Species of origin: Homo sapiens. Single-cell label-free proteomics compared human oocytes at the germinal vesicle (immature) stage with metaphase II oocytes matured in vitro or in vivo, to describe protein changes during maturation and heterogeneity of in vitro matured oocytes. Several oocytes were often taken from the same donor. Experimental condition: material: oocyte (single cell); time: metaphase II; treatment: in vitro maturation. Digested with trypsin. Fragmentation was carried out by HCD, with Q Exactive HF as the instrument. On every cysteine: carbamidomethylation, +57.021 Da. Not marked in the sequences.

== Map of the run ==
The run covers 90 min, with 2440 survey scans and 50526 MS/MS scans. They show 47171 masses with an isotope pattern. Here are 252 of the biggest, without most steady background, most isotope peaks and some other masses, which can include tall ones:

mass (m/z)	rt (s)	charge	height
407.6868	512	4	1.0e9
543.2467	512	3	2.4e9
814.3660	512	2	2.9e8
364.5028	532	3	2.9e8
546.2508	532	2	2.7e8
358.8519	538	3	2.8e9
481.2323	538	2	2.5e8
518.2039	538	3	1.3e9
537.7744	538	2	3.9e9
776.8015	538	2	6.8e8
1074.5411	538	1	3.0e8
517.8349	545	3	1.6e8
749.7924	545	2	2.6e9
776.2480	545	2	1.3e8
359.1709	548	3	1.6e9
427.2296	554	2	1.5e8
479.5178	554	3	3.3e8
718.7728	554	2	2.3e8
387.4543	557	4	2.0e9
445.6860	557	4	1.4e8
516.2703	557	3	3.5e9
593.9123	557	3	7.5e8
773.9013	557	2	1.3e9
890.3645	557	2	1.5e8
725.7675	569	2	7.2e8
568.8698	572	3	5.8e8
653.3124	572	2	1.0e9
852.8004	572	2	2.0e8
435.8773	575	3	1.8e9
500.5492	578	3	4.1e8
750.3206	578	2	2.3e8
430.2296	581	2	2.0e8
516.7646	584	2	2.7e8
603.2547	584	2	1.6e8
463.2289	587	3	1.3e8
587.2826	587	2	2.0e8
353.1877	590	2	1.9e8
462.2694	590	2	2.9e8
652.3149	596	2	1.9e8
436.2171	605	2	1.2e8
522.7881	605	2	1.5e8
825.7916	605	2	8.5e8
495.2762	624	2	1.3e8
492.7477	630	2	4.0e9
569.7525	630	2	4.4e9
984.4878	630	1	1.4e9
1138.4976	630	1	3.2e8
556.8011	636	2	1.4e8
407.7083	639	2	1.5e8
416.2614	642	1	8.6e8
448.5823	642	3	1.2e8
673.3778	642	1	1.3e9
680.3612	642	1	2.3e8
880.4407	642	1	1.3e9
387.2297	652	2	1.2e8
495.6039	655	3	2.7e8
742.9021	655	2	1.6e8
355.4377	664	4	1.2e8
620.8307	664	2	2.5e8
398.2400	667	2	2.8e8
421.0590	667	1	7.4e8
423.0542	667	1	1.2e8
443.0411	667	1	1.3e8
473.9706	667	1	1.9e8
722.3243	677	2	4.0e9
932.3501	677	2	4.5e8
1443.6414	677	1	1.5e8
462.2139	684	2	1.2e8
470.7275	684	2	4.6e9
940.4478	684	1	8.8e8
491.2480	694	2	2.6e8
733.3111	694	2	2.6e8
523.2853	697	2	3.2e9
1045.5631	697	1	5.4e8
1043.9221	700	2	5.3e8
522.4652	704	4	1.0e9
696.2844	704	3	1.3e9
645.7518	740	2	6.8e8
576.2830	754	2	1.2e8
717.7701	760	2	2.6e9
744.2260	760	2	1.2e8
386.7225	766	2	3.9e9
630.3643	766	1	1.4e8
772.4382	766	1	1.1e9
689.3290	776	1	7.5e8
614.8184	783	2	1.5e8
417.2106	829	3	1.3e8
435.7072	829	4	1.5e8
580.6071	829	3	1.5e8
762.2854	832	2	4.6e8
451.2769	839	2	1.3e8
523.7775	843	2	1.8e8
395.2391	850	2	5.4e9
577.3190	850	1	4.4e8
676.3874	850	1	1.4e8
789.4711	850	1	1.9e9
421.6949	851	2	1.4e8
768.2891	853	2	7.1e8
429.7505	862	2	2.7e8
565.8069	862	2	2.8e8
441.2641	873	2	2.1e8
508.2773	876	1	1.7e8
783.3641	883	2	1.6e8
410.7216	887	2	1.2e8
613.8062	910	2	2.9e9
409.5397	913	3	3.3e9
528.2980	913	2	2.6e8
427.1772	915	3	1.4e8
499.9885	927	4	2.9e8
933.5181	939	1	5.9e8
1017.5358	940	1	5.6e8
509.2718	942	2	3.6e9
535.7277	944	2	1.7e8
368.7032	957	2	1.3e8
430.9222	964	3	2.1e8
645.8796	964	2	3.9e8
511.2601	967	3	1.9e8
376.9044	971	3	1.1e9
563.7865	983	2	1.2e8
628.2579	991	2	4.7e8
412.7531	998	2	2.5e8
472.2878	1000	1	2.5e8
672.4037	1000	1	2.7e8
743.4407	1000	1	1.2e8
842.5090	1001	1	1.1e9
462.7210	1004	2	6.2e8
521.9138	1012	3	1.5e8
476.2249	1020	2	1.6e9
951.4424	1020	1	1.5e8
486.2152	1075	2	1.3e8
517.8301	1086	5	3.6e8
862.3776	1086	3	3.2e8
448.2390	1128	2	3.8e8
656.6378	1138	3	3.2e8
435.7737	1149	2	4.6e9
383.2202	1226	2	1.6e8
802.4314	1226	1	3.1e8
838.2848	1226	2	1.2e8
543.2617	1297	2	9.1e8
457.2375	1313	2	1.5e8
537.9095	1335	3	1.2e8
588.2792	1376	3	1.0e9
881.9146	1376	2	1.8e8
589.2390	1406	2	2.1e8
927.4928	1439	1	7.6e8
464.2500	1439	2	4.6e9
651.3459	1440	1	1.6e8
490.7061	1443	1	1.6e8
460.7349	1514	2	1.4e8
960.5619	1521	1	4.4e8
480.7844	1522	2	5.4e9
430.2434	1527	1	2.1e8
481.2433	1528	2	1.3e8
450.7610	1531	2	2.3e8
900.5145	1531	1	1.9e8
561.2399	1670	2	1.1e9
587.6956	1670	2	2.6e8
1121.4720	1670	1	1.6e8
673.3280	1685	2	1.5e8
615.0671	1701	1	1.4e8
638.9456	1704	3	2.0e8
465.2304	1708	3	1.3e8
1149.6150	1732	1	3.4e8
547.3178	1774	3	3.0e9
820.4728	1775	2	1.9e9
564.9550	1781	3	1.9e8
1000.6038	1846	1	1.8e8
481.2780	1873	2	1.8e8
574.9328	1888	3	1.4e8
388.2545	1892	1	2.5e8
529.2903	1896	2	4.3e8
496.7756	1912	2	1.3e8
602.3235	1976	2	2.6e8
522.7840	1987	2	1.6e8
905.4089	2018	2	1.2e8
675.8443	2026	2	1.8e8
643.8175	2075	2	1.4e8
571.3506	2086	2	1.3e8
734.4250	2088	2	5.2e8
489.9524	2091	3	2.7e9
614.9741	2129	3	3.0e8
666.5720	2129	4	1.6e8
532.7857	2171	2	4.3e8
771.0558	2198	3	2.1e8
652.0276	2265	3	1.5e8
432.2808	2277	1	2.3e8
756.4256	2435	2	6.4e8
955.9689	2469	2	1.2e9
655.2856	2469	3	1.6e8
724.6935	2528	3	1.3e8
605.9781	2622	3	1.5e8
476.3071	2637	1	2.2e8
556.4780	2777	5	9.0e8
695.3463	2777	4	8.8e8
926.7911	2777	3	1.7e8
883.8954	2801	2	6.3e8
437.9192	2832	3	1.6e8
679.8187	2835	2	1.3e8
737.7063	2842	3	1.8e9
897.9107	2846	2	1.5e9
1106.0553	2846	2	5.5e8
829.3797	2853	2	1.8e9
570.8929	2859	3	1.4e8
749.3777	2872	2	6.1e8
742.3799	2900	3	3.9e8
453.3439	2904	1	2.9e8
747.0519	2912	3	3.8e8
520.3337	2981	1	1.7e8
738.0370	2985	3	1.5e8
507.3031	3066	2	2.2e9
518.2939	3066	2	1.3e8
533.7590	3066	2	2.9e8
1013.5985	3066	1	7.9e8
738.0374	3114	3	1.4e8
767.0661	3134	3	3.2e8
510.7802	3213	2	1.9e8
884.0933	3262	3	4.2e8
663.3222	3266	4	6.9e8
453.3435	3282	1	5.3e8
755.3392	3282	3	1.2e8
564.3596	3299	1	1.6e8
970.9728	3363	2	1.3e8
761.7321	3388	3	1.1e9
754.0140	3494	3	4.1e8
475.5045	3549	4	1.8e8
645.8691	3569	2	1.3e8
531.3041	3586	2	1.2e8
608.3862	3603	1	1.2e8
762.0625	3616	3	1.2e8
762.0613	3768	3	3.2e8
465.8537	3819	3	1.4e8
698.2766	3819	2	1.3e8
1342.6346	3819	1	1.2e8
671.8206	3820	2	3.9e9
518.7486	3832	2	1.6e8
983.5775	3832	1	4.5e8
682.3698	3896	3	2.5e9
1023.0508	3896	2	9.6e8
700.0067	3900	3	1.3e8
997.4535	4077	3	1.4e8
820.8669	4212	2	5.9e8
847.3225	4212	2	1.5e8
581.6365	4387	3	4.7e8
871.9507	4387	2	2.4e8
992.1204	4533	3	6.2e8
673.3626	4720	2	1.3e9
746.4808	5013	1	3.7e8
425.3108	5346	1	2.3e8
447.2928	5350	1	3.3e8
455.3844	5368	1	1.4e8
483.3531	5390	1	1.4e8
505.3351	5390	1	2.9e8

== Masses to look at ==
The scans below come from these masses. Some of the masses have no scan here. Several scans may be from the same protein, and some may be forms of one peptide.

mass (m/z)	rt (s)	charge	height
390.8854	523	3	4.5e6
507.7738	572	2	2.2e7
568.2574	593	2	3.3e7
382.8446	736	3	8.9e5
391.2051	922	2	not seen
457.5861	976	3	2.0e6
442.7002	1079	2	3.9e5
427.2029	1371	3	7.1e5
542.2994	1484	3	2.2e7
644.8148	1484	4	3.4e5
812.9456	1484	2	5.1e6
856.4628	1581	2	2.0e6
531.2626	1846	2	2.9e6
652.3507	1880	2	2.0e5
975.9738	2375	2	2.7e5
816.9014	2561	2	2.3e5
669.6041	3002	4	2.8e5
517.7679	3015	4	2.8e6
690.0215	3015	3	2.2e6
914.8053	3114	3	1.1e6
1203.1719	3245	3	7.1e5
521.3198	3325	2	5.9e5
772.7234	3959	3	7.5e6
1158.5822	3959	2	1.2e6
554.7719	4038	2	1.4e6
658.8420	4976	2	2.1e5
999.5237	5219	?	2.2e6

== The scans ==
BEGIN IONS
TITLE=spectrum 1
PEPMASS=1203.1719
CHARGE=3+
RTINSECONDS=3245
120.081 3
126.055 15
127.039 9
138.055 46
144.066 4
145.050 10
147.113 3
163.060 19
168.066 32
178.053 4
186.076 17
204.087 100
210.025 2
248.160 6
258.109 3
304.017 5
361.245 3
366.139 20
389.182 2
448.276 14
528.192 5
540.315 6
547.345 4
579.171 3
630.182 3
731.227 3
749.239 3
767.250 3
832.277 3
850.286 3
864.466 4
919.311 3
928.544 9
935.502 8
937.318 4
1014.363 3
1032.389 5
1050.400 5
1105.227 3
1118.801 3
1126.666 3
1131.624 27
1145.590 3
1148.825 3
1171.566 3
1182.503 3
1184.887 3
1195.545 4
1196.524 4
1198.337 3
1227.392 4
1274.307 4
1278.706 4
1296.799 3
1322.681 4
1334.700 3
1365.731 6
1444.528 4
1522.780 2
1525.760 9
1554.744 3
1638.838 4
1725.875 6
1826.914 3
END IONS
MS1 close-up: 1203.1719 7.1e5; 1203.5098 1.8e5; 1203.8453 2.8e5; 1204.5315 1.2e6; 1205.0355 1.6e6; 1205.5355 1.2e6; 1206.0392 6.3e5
Peak identities: -
Peptide: unidentified

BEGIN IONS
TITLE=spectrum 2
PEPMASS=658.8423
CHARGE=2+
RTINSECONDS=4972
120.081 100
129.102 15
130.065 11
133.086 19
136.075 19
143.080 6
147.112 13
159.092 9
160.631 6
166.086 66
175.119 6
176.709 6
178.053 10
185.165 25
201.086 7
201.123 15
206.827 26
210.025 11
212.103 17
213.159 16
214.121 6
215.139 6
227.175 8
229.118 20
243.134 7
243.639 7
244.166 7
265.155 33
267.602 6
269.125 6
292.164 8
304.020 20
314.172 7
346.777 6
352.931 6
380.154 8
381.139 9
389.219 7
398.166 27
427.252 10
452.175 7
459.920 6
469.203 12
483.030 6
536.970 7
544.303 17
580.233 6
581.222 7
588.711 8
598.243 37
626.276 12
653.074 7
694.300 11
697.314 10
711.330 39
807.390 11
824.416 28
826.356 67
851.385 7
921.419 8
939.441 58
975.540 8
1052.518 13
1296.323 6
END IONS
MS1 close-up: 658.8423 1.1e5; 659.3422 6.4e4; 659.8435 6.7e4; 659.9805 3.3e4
Peak identities:
| m/z | ion |
|---|---|
| 166.086 | y1 |
| 265.155 | y2 |
| 229.118 | b2 |
| 626.276 | b6 |
| 697.314 | b7 |
| 826.356 | b8 |
| 939.441 | b9 |
| 1052.518 | b10 |
| 201.123 | a2 |
| 269.125 | PNG internal |
| 314.172 | AEI internal |
| 398.166 | PNGE internal |
| 427.252 | AEIL internal |
| 469.203 | PNGEA internal |
| 598.243 | PNGEAE internal |
| 120.081 | F immonium |
Peptide: LDPNGEAEILVF - 99%
From: KH domain-containing protein 3 (KHDC3L, Q587J8)

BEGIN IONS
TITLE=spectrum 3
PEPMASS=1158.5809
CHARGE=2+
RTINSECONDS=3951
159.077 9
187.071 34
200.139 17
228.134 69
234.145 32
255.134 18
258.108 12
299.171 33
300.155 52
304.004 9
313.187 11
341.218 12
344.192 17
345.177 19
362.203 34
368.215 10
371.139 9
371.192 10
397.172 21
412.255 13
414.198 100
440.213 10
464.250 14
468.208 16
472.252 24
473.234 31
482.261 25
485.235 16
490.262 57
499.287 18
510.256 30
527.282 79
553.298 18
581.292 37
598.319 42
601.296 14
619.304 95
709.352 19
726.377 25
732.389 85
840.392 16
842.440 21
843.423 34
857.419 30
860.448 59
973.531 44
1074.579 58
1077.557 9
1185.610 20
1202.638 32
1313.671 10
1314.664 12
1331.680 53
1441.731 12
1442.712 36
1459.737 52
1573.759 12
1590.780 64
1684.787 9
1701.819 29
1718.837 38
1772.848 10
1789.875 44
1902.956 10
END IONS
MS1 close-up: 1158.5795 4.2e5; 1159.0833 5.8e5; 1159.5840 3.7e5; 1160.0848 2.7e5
Peak identities:
| m/z | ion |
|---|---|
| 234.145 | y2 |
| 362.203 | y3 |
| 490.262 | y4 |
| 619.304 | y5 |
| 732.389 | y6 |
| 860.448 | y7 |
| 973.531 | y8 |
| 1074.579 | y9 |
| 1202.638 | y10 |
| 1331.680 | y11 |
| 1459.737 | y12 |
| 1590.780 | y13 |
| 1718.837 | y14 |
| 1789.875 | y15 |
| 1902.956 | y16 |
| 187.071 | b2 |
| 300.155 | b3 |
| 414.198 | b4 |
| 527.282 | b5 |
| 598.319 | b6 |
| 726.377 | b7 |
| 857.419 | b8 |
| 344.192 | y3-H2O |
| 345.177 | y3-NH3 |
| 472.252 | y4-H2O |
| 473.234 | y4-NH3 |
| 601.296 | y5-H2O |
| 842.440 | y7-H2O |
| 843.423 | y7-NH3 |
| 1185.610 | y10-NH3 |
| 1313.671 | y11-H2O |
| 1314.664 | y11-NH3 |
| 1441.731 | y12-H2O |
| 1442.712 | y12-NH3 |
| 1573.759 | y13-NH3 |
| 1701.819 | y14-NH3 |
| 1772.848 | y15-NH3 |
| 397.172 | b4-NH3 |
| 510.256 | b5-NH3 |
| 581.292 | b6-NH3 |
| 709.352 | b7-NH3 |
| 840.392 | b8-NH3 |
| 159.077 | a2 |
| 499.287 | a5 |
| 200.139 | LN-CO internal |
| 228.134 | LN internal |
| 258.108 | QE internal |
| 299.171 | ALN internal |
| 313.187 | LAQ internal |
| 341.218 | LNL internal |
| 371.192 | QLE internal |
| 412.255 | ALNL internal |
Peptide: DALNLAQMQEQTLQLEQQSK - 99%
From: ATPase family AAA domain-containing protein 3A (ATAD3A, Q9NVI7) (or a close relative)

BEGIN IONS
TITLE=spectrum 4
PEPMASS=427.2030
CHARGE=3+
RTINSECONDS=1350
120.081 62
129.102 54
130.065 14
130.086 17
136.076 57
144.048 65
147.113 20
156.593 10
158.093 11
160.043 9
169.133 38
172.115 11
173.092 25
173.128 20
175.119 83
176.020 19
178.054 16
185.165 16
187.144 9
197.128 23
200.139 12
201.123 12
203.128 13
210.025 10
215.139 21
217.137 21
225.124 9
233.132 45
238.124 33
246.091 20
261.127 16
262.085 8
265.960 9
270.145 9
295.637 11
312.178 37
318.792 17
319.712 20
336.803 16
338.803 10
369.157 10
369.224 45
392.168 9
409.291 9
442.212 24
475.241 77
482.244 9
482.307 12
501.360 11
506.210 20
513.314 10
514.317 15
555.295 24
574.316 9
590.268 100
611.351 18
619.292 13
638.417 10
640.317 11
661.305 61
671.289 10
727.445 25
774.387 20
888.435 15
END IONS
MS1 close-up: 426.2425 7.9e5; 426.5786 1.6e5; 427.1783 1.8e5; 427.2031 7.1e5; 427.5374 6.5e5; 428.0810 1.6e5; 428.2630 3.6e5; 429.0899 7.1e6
Peak identities:
| m/z | ion |
|---|---|
| 175.119 | y1 |
| 312.178 | y2 |
| 156.593 | y2 2+ |
| 475.241 | y3 |
| 238.124 | y3 2+ |
| 590.268 | y4 |
| 295.637 | y4 2+ |
| 661.305 | y5 |
| 774.387 | y6 |
| 888.435 | y7 |
| 261.127 | b2 |
| 392.168 | b3 |
| 506.210 | b4 |
| 619.292 | b5 |
| 158.093 | y1-NH3 |
| 197.128 | b2-CH4SO |
| 442.212 | b4-CH4SO |
| 555.295 | b5-CH4SO |
| 233.132 | a2 |
| 246.091 | MN internal |
| 136.076 | Y immonium |
Peptide: M(+15.99)IMNLADYHR - 95%
From: KH domain-containing protein 3 (KHDC3L, Q587J8)

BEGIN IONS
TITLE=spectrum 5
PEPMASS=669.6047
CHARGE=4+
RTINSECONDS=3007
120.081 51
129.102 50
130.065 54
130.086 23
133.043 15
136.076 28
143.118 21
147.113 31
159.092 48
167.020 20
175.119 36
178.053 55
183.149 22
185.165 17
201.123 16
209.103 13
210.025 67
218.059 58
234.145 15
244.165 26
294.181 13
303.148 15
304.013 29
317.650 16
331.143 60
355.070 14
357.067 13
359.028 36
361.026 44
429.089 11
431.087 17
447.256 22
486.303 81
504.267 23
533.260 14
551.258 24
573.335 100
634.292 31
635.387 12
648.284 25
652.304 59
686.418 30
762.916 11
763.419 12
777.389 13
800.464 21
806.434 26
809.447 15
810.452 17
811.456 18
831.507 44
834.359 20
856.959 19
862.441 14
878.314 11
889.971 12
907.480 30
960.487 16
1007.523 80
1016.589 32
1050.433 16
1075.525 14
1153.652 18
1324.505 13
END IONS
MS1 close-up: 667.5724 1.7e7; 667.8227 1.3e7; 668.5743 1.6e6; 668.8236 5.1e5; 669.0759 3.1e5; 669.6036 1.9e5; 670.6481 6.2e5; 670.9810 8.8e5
Peak identities:
| m/z | ion |
|---|---|
| 175.119 | y1 |
| 635.387 | y5 |
| 831.507 | y7 |
| 1016.589 | y9 |
| 1153.652 | y10 |
| 762.916 | y14 2+ |
| 806.434 | y15 2+ |
| 856.959 | y16 2+ |
| 907.480 | y17 2+ |
| 209.103 | b2 |
| 551.258 | b5 |
| 652.304 | b6 |
| 862.441 | b8 |
| 634.292 | b6-H2O |
| 317.650 | b6-H2O 2+ |
| 120.081 | F immonium |
| 763.419 | y14 2+ isotope |
Peptide: HADINTPLTTSSGNLHGQPVSFLLR - 99%
From: Arginase-2, mitochondrial (ARG2, P78540)

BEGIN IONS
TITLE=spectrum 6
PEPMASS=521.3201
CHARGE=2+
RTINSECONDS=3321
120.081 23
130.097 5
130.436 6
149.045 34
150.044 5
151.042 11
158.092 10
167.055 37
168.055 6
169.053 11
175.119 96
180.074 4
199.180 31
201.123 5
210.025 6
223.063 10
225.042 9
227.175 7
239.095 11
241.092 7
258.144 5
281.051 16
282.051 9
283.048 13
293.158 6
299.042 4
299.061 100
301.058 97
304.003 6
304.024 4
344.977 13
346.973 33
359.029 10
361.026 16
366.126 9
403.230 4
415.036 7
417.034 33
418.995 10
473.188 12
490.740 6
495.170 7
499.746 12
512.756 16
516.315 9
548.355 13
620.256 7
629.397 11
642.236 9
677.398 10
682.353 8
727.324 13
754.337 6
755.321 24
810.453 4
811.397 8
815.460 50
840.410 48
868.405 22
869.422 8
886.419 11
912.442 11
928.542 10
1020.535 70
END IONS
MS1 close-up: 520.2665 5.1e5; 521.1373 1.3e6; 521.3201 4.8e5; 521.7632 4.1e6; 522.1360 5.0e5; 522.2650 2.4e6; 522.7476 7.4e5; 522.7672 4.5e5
Peak identities:
| m/z | ion |
|---|---|
| 175.119 | y1 |
| 403.230 | y3 |
| 516.315 | y4 |
| 629.397 | y5 |
| 815.460 | y7 |
| 928.542 | y8 |
| 227.175 | b2 |
| 158.092 | y1-NH3 |
| 199.180 | a2 |
Peptide: LLGELLLDR - 98%
From: Calcium-binding protein 39 (CAB39, Q9Y376) (or a close relative)

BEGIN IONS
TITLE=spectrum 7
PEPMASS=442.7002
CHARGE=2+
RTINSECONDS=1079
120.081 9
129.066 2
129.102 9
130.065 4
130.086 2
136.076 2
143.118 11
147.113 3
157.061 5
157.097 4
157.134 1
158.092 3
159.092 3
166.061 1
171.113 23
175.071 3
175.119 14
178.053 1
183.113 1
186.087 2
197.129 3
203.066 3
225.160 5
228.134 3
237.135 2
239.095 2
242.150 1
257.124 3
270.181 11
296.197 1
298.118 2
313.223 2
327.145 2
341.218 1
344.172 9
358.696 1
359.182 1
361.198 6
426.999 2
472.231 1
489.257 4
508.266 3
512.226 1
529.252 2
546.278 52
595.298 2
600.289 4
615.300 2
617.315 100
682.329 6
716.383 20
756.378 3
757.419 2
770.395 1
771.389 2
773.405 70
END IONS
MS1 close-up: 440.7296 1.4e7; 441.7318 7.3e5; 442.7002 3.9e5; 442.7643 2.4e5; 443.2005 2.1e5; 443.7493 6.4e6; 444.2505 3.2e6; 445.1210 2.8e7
Peak identities:
| m/z | ion |
|---|---|
| 175.119 | y1 |
| 361.198 | y2 |
| 508.266 | y3 |
| 595.298 | y4 |
| 682.329 | y5 |
| 203.066 | b2 |
| 158.092 | y1-NH3 |
| 344.172 | y2-NH3 |
| 175.071 | a2 |
| 120.081 | F immonium |
| 159.092 | W immonium |
Peptide: SDSSFWR - 85%
From: T-cell leukemia/lymphoma protein 1A (TCL1A, P56279)

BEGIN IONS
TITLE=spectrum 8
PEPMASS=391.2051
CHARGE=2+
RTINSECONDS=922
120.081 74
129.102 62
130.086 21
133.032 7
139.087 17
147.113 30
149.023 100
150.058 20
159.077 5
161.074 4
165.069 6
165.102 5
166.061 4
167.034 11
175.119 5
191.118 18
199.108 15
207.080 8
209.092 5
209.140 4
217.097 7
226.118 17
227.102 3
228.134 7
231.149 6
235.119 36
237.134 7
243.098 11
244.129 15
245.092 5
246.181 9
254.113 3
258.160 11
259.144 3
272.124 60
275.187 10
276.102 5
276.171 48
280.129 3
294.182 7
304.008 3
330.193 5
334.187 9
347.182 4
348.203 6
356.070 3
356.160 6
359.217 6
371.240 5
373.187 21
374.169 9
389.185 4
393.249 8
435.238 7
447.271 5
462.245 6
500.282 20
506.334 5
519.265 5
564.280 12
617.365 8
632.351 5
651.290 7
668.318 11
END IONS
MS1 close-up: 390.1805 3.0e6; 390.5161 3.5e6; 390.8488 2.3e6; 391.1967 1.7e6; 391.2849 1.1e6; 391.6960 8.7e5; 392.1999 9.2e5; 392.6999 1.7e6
Peak identities:
| m/z | ion |
|---|---|
| 150.058 | y1 |
| 207.080 | y2 |
| 668.318 | y6 |
| 348.203 | b3 |
| 447.271 | b4 |
| 632.351 | b6 |
| 651.290 | y6-NH3 |
| 330.193 | b3-H2O |
Peptide: IPHVQGM - 70%
From: KH domain-containing protein 3 (KHDC3L, Q587J8), if the peptide is right

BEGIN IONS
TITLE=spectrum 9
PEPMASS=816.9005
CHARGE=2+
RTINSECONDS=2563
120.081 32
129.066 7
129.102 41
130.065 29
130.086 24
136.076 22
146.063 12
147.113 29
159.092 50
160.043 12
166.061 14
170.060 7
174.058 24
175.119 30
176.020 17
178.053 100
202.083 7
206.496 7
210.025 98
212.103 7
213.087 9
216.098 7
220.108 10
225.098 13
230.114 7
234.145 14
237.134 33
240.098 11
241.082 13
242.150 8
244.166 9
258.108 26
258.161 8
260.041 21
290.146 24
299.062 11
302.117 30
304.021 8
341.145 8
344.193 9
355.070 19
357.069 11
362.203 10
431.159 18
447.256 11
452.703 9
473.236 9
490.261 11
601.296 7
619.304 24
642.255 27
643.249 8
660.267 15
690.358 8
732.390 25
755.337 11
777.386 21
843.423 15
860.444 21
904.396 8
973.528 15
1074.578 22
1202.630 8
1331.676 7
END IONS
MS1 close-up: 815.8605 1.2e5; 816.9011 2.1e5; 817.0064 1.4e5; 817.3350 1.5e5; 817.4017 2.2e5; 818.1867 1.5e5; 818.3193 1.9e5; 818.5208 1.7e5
Against scan 3, this peptide measures about 683.36 Da lighter. Recurring here: scan 3's y4, y5, y6, y7, y8, y9, y10 and y11. Shifted by that mass: scan 3's b8 to 174.058 (b1 here).
Peak identities:
| m/z | ion |
|---|---|
| 147.113 | y1 |
| 234.145 | y2 |
| 362.203 | y3 |
| 490.261 | y4 |
| 619.304 | y5 |
| 732.390 | y6 |
| 860.444 | y7 |
| 973.528 | y8 |
| 1074.578 | y9 |
| 1202.630 | y10 |
| 1331.676 | y11 |
| 174.058 | b1 |
| 302.117 | b2 |
| 431.159 | b3 |
| 660.267 | b5 |
| 129.102 | y1-H2O |
| 130.086 | y1-NH3 |
| 344.193 | y3-H2O |
| 473.236 | y4-NH3 |
| 601.296 | y5-H2O |
| 843.423 | y7-NH3 |
| 642.255 | b5-H2O |
| 755.337 | b6-H2O |
| 146.063 | a1 |
Peptide: (+42.01)-MQEQTLQLEQQSK - 99%
From: ATPase family AAA domain-containing protein 3A (ATAD3A, Q9NVI7) (or a close relative)

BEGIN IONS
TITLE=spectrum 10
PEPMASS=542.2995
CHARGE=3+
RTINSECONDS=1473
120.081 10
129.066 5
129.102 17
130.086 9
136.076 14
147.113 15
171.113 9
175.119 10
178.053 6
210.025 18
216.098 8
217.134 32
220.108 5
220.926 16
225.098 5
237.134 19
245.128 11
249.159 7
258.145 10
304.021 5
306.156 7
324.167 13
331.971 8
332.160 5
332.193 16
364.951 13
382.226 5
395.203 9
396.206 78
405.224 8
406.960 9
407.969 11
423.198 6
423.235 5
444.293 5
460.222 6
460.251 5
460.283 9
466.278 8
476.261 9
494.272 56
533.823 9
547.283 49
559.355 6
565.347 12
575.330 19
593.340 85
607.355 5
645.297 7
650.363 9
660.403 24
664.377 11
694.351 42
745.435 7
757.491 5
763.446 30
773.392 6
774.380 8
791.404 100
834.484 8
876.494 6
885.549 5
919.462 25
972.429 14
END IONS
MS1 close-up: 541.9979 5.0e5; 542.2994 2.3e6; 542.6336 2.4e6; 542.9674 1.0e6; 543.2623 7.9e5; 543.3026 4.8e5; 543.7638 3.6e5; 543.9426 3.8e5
Peak identities:
| m/z | ion |
|---|---|
| 147.113 | y1 |
| 332.193 | y3 |
| 460.251 | y4 |
| 547.283 | y5 |
| 694.351 | y6 |
| 791.404 | y7 |
| 396.206 | y7 2+ |
| 919.462 | y9 |
| 237.134 | b2 |
| 324.167 | b3 |
| 423.235 | b4 |
| 494.272 | b5 |
| 593.340 | b6 |
| 763.446 | b8 |
| 382.226 | b8 2+ |
| 834.484 | b9 |
| 129.102 | y1-H2O |
| 130.086 | y1-NH3 |
| 258.145 | y2-NH3 |
| 773.392 | y7-H2O |
| 774.380 | y7-NH3 |
| 306.156 | b3-H2O |
| 405.224 | b4-H2O |
| 476.261 | b5-H2O |
| 575.330 | b6-H2O |
| 745.435 | b8-H2O |
| 466.278 | a5 |
| 565.347 | a6 |
| 129.066 | GA internal |
| 171.113 | VA internal |
| 216.098 | SQ internal |
| 217.134 | PF-CO internal |
| 225.098 | HS internal |
| 245.128 | PF internal |
| 332.160 | PFS internal |
| 395.203 | HSVA internal |
| 460.222 | PFSQ internal |
| 645.297 | PFSQGQ internal |
| 120.081 | F immonium |
Peptide: VHSVAVIGAPFSQGQK - 99%
From: Arginase-2, mitochondrial (ARG2, P78540)

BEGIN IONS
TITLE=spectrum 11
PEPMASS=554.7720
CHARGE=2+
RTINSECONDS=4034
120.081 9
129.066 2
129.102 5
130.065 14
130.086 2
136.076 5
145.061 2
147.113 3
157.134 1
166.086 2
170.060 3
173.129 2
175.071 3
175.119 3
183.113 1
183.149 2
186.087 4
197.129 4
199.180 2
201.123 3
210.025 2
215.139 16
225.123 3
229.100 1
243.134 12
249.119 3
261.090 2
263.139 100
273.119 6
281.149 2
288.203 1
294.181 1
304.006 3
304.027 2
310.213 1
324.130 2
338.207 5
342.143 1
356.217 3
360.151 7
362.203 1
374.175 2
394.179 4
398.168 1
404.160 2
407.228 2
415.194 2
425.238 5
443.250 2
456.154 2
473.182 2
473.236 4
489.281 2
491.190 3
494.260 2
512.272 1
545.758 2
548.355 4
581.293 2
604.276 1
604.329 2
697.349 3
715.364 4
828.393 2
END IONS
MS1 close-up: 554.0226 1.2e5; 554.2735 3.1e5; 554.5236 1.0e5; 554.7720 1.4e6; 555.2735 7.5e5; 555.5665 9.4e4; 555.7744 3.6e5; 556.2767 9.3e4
Peak identities:
| m/z | ion |
|---|---|
| 166.086 | y1 |
| 263.139 | y2 |
| 394.179 | y3 |
| 243.134 | b2 |
| 356.217 | b3 |
| 443.250 | b4 |
| 715.364 | b7 |
| 225.123 | b2-H2O |
| 338.207 | b3-H2O |
| 425.238 | b4-H2O |
| 512.272 | b5-H2O |
| 697.349 | b7-H2O |
| 828.393 | b8-H2O |
| 215.139 | a2 |
| 145.061 | SG internal |
| 173.129 | LS-CO internal |
| 175.071 | SS internal |
| 183.113 | LS-H2O internal |
| 186.087 | GQ internal |
| 201.123 | LS internal |
| 229.100 | MP internal |
| 273.119 | SGQ internal |
| 360.151 | SSGQ internal |
| 404.160 | SGQM internal |
| 120.081 | F immonium |
Peptide: ELLSSGQMPF - 99%
From: T-cell leukemia/lymphoma protein 1B (TCL1B, O95988)

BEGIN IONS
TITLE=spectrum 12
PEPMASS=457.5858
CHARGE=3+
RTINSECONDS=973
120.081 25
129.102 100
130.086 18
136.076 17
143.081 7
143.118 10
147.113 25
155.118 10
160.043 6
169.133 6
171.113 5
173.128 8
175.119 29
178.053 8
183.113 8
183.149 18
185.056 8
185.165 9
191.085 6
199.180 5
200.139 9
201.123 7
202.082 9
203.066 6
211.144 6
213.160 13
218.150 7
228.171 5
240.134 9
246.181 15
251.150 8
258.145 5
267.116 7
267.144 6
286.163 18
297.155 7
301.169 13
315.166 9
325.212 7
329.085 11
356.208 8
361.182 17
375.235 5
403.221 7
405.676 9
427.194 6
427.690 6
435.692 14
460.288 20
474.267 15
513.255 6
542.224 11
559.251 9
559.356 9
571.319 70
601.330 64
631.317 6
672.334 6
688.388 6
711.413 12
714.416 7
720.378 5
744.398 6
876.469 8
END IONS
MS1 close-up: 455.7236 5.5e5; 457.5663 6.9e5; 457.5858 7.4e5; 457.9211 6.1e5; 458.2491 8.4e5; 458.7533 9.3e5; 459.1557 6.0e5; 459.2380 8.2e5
Peak identities:
| m/z | ion |
|---|---|
| 175.119 | y1 |
| 361.182 | y3 |
| 474.267 | y4 |
| 571.319 | y5 |
| 286.163 | y5 2+ |
| 258.145 | b2 |
| 559.251 | b4 |
| 672.334 | b5 |
| 240.134 | b2-H2O |
| 427.194 | b3-NH3 |
| 542.224 | b4-NH3 |
Peptide: KEWDLKPIADR - 99%
From: Delta-1-pyrroline-5-carboxylate dehydrogenase, mitochondrial (ALDH4A1, P30038)

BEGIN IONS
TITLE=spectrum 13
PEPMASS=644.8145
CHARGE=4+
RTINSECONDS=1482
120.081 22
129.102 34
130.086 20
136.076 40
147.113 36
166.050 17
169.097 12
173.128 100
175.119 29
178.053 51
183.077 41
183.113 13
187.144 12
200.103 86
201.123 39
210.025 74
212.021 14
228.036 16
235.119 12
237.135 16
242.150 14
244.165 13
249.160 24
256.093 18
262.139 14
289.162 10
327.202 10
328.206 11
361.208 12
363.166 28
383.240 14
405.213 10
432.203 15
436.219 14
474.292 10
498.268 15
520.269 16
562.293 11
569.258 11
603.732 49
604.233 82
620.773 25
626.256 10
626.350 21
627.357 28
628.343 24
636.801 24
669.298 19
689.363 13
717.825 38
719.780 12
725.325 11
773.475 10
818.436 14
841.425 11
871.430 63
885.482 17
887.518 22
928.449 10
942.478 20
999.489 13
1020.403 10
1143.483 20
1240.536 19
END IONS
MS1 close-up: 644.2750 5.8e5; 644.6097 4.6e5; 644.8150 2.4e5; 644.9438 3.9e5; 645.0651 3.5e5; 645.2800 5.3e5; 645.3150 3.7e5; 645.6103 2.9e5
Peak identities:
| m/z | ion |
|---|---|
| 175.119 | y1 |
| 432.203 | y3 |
| 569.258 | y4 |
| 1143.483 | y9 |
| 1240.536 | y10 |
| 620.773 | y10 2+ |
| 669.298 | y11 2+ |
| 717.825 | y12 2+ |
| 201.123 | b2 |
| 183.113 | b2-H2O |
| 173.128 | a2 |
Peptide: TVTIENHPHLPPPPMCSVHPCR - 90%
From: Ubiquitin-like-conjugating enzyme ATG3 (ATG3, Q9NT62)

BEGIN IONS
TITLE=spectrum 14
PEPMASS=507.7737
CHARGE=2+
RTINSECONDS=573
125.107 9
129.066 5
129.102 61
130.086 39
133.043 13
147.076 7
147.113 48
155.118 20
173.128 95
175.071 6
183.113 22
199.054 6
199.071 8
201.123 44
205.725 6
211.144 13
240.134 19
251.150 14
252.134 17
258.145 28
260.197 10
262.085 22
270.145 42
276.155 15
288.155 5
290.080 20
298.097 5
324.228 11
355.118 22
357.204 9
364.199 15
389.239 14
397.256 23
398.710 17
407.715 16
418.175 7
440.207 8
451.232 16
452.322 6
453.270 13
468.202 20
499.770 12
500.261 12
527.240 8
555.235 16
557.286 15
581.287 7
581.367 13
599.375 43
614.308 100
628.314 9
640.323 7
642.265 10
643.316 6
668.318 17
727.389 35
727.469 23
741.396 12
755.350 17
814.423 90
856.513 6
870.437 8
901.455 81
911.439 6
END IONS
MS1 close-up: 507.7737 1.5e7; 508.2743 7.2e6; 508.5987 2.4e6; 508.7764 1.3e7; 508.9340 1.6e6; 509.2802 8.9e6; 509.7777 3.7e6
Peak identities:
| m/z | ion |
|---|---|
| 147.113 | y1 |
| 260.197 | y2 |
| 397.256 | y3 |
| 557.286 | y4 |
| 614.308 | y5 |
| 727.389 | y6 |
| 364.199 | y6 2+ |
| 814.423 | y7 |
| 407.715 | y7 2+ |
| 901.455 | y8 |
| 451.232 | y8 2+ |
| 201.123 | b2 |
| 288.155 | b3 |
| 755.350 | b7 |
| 129.102 | y1-H2O |
| 130.086 | y1-NH3 |
| 398.710 | y7-H2O 2+ |
| 183.113 | b2-H2O |
| 270.145 | b3-H2O |
| 173.128 | a2 |
| 147.076 | SS-CO internal |
| 175.071 | SS internal |
| 240.134 | SLG-H2O internal |
| 251.150 | HL internal |
| 258.145 | SLG internal |
| 298.097 | CH internal |
| 355.118 | GCH internal |
| 418.175 | SLGC internal |
| 468.202 | LGCH internal |
| 133.043 | C(cam) immonium |
Peptide: LSSLGCHLK - 99%
From: Arginase-2, mitochondrial (ARG2, P78540)

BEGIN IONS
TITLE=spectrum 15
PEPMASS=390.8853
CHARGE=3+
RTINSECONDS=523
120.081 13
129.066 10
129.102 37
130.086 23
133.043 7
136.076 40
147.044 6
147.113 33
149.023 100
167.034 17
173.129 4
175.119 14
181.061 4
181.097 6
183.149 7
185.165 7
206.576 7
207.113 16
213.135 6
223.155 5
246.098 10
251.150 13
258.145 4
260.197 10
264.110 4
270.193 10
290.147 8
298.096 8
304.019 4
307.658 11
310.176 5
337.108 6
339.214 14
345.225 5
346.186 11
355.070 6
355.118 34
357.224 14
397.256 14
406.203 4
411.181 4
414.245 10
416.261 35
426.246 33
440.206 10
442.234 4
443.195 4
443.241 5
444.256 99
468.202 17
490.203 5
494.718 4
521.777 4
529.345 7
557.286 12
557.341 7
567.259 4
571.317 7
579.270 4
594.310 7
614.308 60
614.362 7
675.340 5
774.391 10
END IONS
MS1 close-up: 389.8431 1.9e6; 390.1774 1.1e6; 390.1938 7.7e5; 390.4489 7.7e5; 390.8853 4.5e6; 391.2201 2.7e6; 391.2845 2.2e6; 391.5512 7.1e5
Relative to scan 14, this peptide measures about 156.10 Da heavier. Recurring here: that scan's y1, y2, y3, y4 and y5. Moved by the same mass: that scan's b2 to 357.224 (b3 here), b3 to 444.256 (b4 here).
Peak identities:
| m/z | ion |
|---|---|
| 147.113 | y1 |
| 260.197 | y2 |
| 397.256 | y3 |
| 557.286 | y4 |
| 614.308 | y5 |
| 307.658 | y5 2+ |
| 270.193 | b2 |
| 357.224 | b3 |
| 444.256 | b4 |
| 557.341 | b5 |
| 614.362 | b6 |
| 774.391 | b7 |
| 129.102 | y1-H2O |
| 130.086 | y1-NH3 |
| 339.214 | b3-H2O |
| 426.246 | b4-H2O |
| 416.261 | a4 |
| 529.345 | a5 |
| 258.145 | SLG internal |
| 355.118 | GCH internal |
| 411.181 | CHL internal |
| 468.202 | LGCH internal |
| 133.043 | C(cam) immonium |
Peptide: RLSSLGCHLK - 99%
From: Arginase-2, mitochondrial (ARG2, P78540)

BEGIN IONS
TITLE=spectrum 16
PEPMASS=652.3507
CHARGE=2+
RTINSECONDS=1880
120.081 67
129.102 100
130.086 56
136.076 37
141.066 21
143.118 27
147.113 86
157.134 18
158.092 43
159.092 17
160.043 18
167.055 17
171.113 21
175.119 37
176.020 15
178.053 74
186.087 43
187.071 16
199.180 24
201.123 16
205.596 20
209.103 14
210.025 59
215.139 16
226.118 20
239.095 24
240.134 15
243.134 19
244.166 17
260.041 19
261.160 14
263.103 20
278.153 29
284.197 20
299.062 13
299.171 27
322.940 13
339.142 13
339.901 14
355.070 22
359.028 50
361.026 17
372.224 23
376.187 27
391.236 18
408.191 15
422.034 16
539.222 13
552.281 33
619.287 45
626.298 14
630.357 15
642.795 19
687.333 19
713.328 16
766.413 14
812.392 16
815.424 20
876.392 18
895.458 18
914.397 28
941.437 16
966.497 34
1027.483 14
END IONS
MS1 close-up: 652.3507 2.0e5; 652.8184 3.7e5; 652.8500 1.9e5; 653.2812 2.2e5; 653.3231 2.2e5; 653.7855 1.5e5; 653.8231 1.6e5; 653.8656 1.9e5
Peak identities:
| m/z | ion |
|---|---|
| 147.113 | y1 |
| 372.224 | y3 |
| 687.333 | y6 |
| 815.424 | y7 |
| 263.103 | b2 |
| 376.187 | b3 |
| 129.102 | y1-H2O |
| 130.086 | y1-NH3 |
| 120.081 | F immonium |
Peptide: FDLLKDEAPQK - 99%
From: Probable bifunctional dTTP/UTP pyrophosphatase/methyltransferase protein (ASMTL, O95671)

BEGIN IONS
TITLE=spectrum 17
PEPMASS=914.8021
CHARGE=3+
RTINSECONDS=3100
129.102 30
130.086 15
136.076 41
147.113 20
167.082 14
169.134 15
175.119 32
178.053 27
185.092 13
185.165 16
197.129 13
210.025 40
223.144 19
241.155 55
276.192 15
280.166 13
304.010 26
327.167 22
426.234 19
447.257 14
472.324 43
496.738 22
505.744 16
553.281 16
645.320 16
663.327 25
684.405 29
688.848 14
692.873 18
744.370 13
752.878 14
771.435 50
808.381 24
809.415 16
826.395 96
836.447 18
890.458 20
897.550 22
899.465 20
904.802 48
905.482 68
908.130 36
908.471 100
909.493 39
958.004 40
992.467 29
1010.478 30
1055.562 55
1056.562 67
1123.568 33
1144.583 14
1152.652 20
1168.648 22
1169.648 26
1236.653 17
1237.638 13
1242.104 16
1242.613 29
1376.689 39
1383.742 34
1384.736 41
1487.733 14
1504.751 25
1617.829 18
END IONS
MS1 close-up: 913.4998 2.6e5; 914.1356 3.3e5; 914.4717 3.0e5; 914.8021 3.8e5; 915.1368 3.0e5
Peak identities:
| m/z | ion |
|---|---|
| 175.119 | y1 |
| 1010.478 | y8 |
| 505.744 | y8 2+ |
| 1123.568 | y9 |
| 1236.653 | y10 |
| 1376.689 | b12 |
| 688.848 | b12 2+ |
| 663.327 | y5-NH3 |
| 992.467 | y8-H2O |
| 496.738 | y8-H2O 2+ |
| 553.281 | y9-H2O 2+ |
| 1504.751 | y12-NH3 |
| 752.878 | y12-NH3 2+ |
| 1617.829 | y13-H2O |
| 809.415 | y13-H2O 2+ |
| 1487.733 | b13-H2O |
| 744.370 | b13-H2O 2+ |
| 908.471 | precursor-H2O 3+ |
| 136.076 | Y immonium |
Peptide: YLVLIAESCGNRELLCGLSDRFR at M+1 - 30%; PSYVFDVSERRPAQGHLSGPEEKR at M+1 - 15%
The fragments do not clearly separate these candidates.
From: Striated muscle preferentially expressed protein kinase (SPEG, Q15772), if the peptide is right

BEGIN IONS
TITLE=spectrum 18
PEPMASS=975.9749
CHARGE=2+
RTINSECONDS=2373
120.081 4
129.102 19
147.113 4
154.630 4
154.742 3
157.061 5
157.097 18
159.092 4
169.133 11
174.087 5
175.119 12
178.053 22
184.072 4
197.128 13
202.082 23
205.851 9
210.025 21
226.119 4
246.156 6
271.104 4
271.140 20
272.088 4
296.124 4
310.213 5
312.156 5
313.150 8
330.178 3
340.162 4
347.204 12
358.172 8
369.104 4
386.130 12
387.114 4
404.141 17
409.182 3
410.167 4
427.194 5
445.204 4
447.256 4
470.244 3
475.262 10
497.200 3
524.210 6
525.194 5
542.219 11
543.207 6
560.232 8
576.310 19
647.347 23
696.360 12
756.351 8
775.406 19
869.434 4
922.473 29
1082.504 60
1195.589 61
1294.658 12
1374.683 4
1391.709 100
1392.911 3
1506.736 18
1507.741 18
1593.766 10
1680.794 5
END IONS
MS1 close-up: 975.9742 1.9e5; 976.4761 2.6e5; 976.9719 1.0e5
Peak identities:
| m/z | ion |
|---|---|
| 175.119 | y1 |
| 246.156 | y2 |
| 347.204 | y3 |
| 475.262 | y4 |
| 576.310 | y5 |
| 647.347 | y6 |
| 775.406 | y7 |
| 922.473 | y8 |
| 1082.504 | y9 |
| 1195.589 | y10 |
| 1294.658 | y11 |
| 1391.709 | y12 |
| 696.360 | y12 2+ |
| 1506.736 | y13 |
| 1593.766 | y14 |
| 1680.794 | y15 |
| 157.097 | b2 |
| 271.140 | b3 |
| 358.172 | b4 |
| 445.204 | b5 |
| 560.232 | b6 |
| 756.351 | b8 |
| 869.434 | b9 |
| 330.178 | y3-NH3 |
| 1374.683 | y12-NH3 |
| 340.162 | b4-H2O |
| 427.194 | b5-H2O |
| 542.219 | b6-H2O |
| 543.207 | b6-NH3 |
| 129.102 | a2 |
| 169.133 | PV-CO internal |
| 174.087 | NS-CO internal |
| 184.072 | NS-H2O internal |
| 197.128 | PV internal |
| 202.082 | NS internal |
| 310.213 | PVL internal |
| 312.156 | DPV internal |
| 404.141 | NSSD internal |
| 470.244 | PVLC internal |
| 120.081 | F immonium |
| 1507.741 | y13 isotope |
Peptide: GVNSSDPVLCFQATQTAR - 99%
From: Importin subunit alpha-8 (KPNA7, A9QM74)

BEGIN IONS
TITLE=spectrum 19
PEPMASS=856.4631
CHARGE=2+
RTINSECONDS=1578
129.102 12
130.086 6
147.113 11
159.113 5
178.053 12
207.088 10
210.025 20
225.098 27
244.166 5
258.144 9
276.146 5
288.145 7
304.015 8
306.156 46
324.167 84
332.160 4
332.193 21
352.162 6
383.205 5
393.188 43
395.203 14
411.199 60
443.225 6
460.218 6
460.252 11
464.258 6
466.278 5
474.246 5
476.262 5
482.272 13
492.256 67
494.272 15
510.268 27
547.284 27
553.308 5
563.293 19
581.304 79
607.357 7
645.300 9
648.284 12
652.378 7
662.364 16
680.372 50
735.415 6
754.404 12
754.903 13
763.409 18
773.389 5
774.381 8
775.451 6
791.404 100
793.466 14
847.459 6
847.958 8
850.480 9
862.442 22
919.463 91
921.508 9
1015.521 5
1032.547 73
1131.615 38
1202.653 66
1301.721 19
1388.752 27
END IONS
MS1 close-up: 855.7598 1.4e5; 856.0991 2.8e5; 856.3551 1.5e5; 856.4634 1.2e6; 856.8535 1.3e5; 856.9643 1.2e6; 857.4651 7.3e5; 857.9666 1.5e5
Compared with scan 10, the neutral mass is about 87.03 Da heavier. Shared peaks include that scan's y1, y3, y4, y5, y7 and y9. Shifted by that mass: scan 10's b2 to 324.167 (b3 here), b3 to 411.199 (b4 here), b4 to 510.268 (b5 here), b5 to 581.304 (b6 here), b6 to 680.372 (b7 here).
Peak identities:
| m/z | ion |
|---|---|
| 147.113 | y1 |
| 332.193 | y3 |
| 460.252 | y4 |
| 547.284 | y5 |
| 791.404 | y7 |
| 862.442 | y8 |
| 919.463 | y9 |
| 1032.547 | y10 |
| 1131.615 | y11 |
| 1202.653 | y12 |
| 1301.721 | y13 |
| 1388.752 | y14 |
| 763.409 | y15 2+ |
| 324.167 | b3 |
| 411.199 | b4 |
| 510.268 | b5 |
| 581.304 | b6 |
| 680.372 | b7 |
| 850.480 | b9 |
| 921.508 | b10 |
| 129.102 | y1-H2O |
| 130.086 | y1-NH3 |
| 258.144 | y2-NH3 |
| 443.225 | y4-NH3 |
| 773.389 | y7-H2O |
| 774.381 | y7-NH3 |
| 1015.521 | y10-NH3 |
| 754.404 | y15-H2O 2+ |
| 754.903 | y15-NH3 2+ |
| 306.156 | b3-H2O |
| 393.188 | b4-H2O |
| 492.256 | b5-H2O |
| 563.293 | b6-H2O |
| 662.364 | b7-H2O |
| 775.451 | b8-H2O |
| 159.113 | a2 |
| 383.205 | a4 |
| 482.272 | a5 |
| 553.308 | a6 |
| 652.378 | a7 |
| 847.459 | precursor-H2O 2+ |
| 207.088 | HS-H2O internal |
| 225.098 | HS internal |
| 332.160 | PFS internal |
| 395.203 | HSVA internal |
| 460.218 | PFSQ internal |
| 645.300 | PFSQGQ internal |
| 847.958 | precursor-H2O 2+ isotope |
Peptide: SVHSVAVIGAPFSQGQK - 99%
From: Arginase-2, mitochondrial (ARG2, P78540)

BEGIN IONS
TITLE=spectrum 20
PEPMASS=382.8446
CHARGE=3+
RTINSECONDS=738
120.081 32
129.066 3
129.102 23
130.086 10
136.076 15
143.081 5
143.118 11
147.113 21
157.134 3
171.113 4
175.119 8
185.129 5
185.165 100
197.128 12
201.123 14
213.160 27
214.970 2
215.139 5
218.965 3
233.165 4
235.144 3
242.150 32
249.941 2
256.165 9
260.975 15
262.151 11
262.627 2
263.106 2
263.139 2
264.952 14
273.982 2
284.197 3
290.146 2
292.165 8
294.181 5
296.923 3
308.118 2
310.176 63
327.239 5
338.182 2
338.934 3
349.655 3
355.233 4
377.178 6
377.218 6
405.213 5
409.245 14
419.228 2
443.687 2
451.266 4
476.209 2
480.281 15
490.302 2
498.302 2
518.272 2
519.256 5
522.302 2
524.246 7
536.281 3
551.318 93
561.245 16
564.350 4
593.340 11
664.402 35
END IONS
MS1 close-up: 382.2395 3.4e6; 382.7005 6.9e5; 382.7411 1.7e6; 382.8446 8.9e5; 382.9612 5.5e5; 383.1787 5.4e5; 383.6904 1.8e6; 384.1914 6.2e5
Peak identities:
| m/z | ion |
|---|---|
| 175.119 | y1 |
| 561.245 | y4 |
| 349.655 | y5 2+ |
| 443.687 | y7 2+ |
| 233.165 | a2 |
| 120.081 | F immonium |
Peptide: FLGMHPCER - 90%
From: Coatomer subunit gamma-1 (COPG1, Q9Y678)

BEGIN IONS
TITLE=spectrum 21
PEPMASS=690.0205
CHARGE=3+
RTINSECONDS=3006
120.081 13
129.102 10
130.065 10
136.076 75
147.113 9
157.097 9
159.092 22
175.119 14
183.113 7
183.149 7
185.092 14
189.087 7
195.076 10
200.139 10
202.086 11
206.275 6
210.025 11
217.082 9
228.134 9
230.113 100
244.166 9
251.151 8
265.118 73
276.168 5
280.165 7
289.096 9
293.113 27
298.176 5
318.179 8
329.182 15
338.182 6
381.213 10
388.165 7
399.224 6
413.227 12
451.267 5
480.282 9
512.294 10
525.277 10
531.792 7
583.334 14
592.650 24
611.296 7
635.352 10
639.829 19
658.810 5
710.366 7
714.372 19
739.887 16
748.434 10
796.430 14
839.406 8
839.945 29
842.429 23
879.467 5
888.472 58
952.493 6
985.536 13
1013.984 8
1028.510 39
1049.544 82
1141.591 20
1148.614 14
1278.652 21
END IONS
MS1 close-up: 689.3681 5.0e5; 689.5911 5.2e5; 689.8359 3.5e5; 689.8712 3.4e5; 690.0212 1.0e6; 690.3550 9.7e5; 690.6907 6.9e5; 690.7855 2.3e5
Peak identities:
| m/z | ion |
|---|---|
| 175.119 | y1 |
| 276.168 | y2 |
| 413.227 | y3 |
| 512.294 | y4 |
| 583.334 | y5 |
| 714.372 | y6 |
| 842.429 | y7 |
| 1028.510 | y8 |
| 1141.591 | y9 |
| 1278.652 | y10 |
| 639.829 | y10 2+ |
| 739.887 | y12 2+ |
| 796.430 | y13 2+ |
| 839.945 | y14 2+ |
| 888.472 | y15 2+ |
| 592.650 | y15 3+ |
| 293.113 | b2 |
| 879.467 | y15-H2O 2+ |
| 265.118 | a2 |
| 157.097 | PS-CO internal |
| 185.092 | PS internal |
| 251.151 | HL internal |
| 280.165 | PSI-H2O internal |
| 298.176 | PSI internal |
| 338.182 | TVH internal |
| 399.224 | PSIT internal |
| 451.267 | ITVH internal |
| 635.352 | PSITVH internal |
| 136.076 | Y immonium |
| 159.092 | W immonium |
Peptide: YEPSITVHLWQMAVHTR - 99%
From: T-cell leukemia/lymphoma protein 1B (TCL1B, O95988)

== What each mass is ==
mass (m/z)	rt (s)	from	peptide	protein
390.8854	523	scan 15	RLSSLGCHLK	ARG2
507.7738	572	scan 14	LSSLGCHLK	ARG2
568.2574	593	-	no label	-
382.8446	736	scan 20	FLGMHPCER	COPG1
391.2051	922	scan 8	IPHVQGM (uncertain)	KHDC3L, if the peptide is right
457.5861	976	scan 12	KEWDLKPIADR	ALDH4A1
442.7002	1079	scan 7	SDSSFWR	TCL1A
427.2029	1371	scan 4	M(+15.99)IMNLADYHR	KHDC3L
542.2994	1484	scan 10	VHSVAVIGAPFSQGQK	ARG2
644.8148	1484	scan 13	TVTIENHPHLPPPPMCSVHPCR	ATG3
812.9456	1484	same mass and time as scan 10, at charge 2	VHSVAVIGAPFSQGQK	ARG2
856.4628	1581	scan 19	SVHSVAVIGAPFSQGQK	ARG2
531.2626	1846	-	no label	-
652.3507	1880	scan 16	FDLLKDEAPQK	ASMTL
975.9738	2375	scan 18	GVNSSDPVLCFQATQTAR	KPNA7
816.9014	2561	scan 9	(+42.01)-MQEQTLQLEQQSK	ATAD3A (or a close relative)
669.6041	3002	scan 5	HADINTPLTTSSGNLHGQPVSFLLR	ARG2
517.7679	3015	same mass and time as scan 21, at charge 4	YEPSITVHLWQMAVHTR	TCL1B
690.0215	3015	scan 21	YEPSITVHLWQMAVHTR	TCL1B
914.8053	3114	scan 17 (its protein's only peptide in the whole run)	YLVLIAESCGNRELLCGLSDRFR at M+1 (only a guess)	SPEG, if the peptide is right (rests on one peptide)
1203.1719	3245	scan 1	no label	-
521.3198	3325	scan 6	LLGELLLDR	CAB39 (or a close relative)
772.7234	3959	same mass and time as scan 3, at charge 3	DALNLAQMQEQTLQLEQQSK	ATAD3A (or a close relative)
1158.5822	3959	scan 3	DALNLAQMQEQTLQLEQQSK	ATAD3A (or a close relative)
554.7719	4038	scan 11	ELLSSGQMPF	TCL1B
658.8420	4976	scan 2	LDPNGEAEILVF	KHDC3L
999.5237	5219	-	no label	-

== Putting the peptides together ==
- Scans 2 and 4: 2 peptides of KH domain-containing protein 3 (KHDC3L, Q587J8). These scans cover residues 79-90 and 102-111 of its 217 residues. Scan 8 may belong here too.
- Scans 3 and 9: 2 peptides of ATPase family AAA domain-containing protein 3A (ATAD3A, Q9NVI7). These scans cover residues 73-92 of its 586 residues. Each could also come from a close relative.
- Scans 5, 10, 14, 15 and 19: 5 peptides of Arginase-2, mitochondrial (ARG2, P78540). These scans cover residues 22-38, 57-66 and 145-169 of its 354 residues.
- Scans 11 and 21: 2 peptides of T-cell leukemia/lymphoma protein 1B (TCL1B, O95988). These scans cover residues 55-81 of its 128 residues.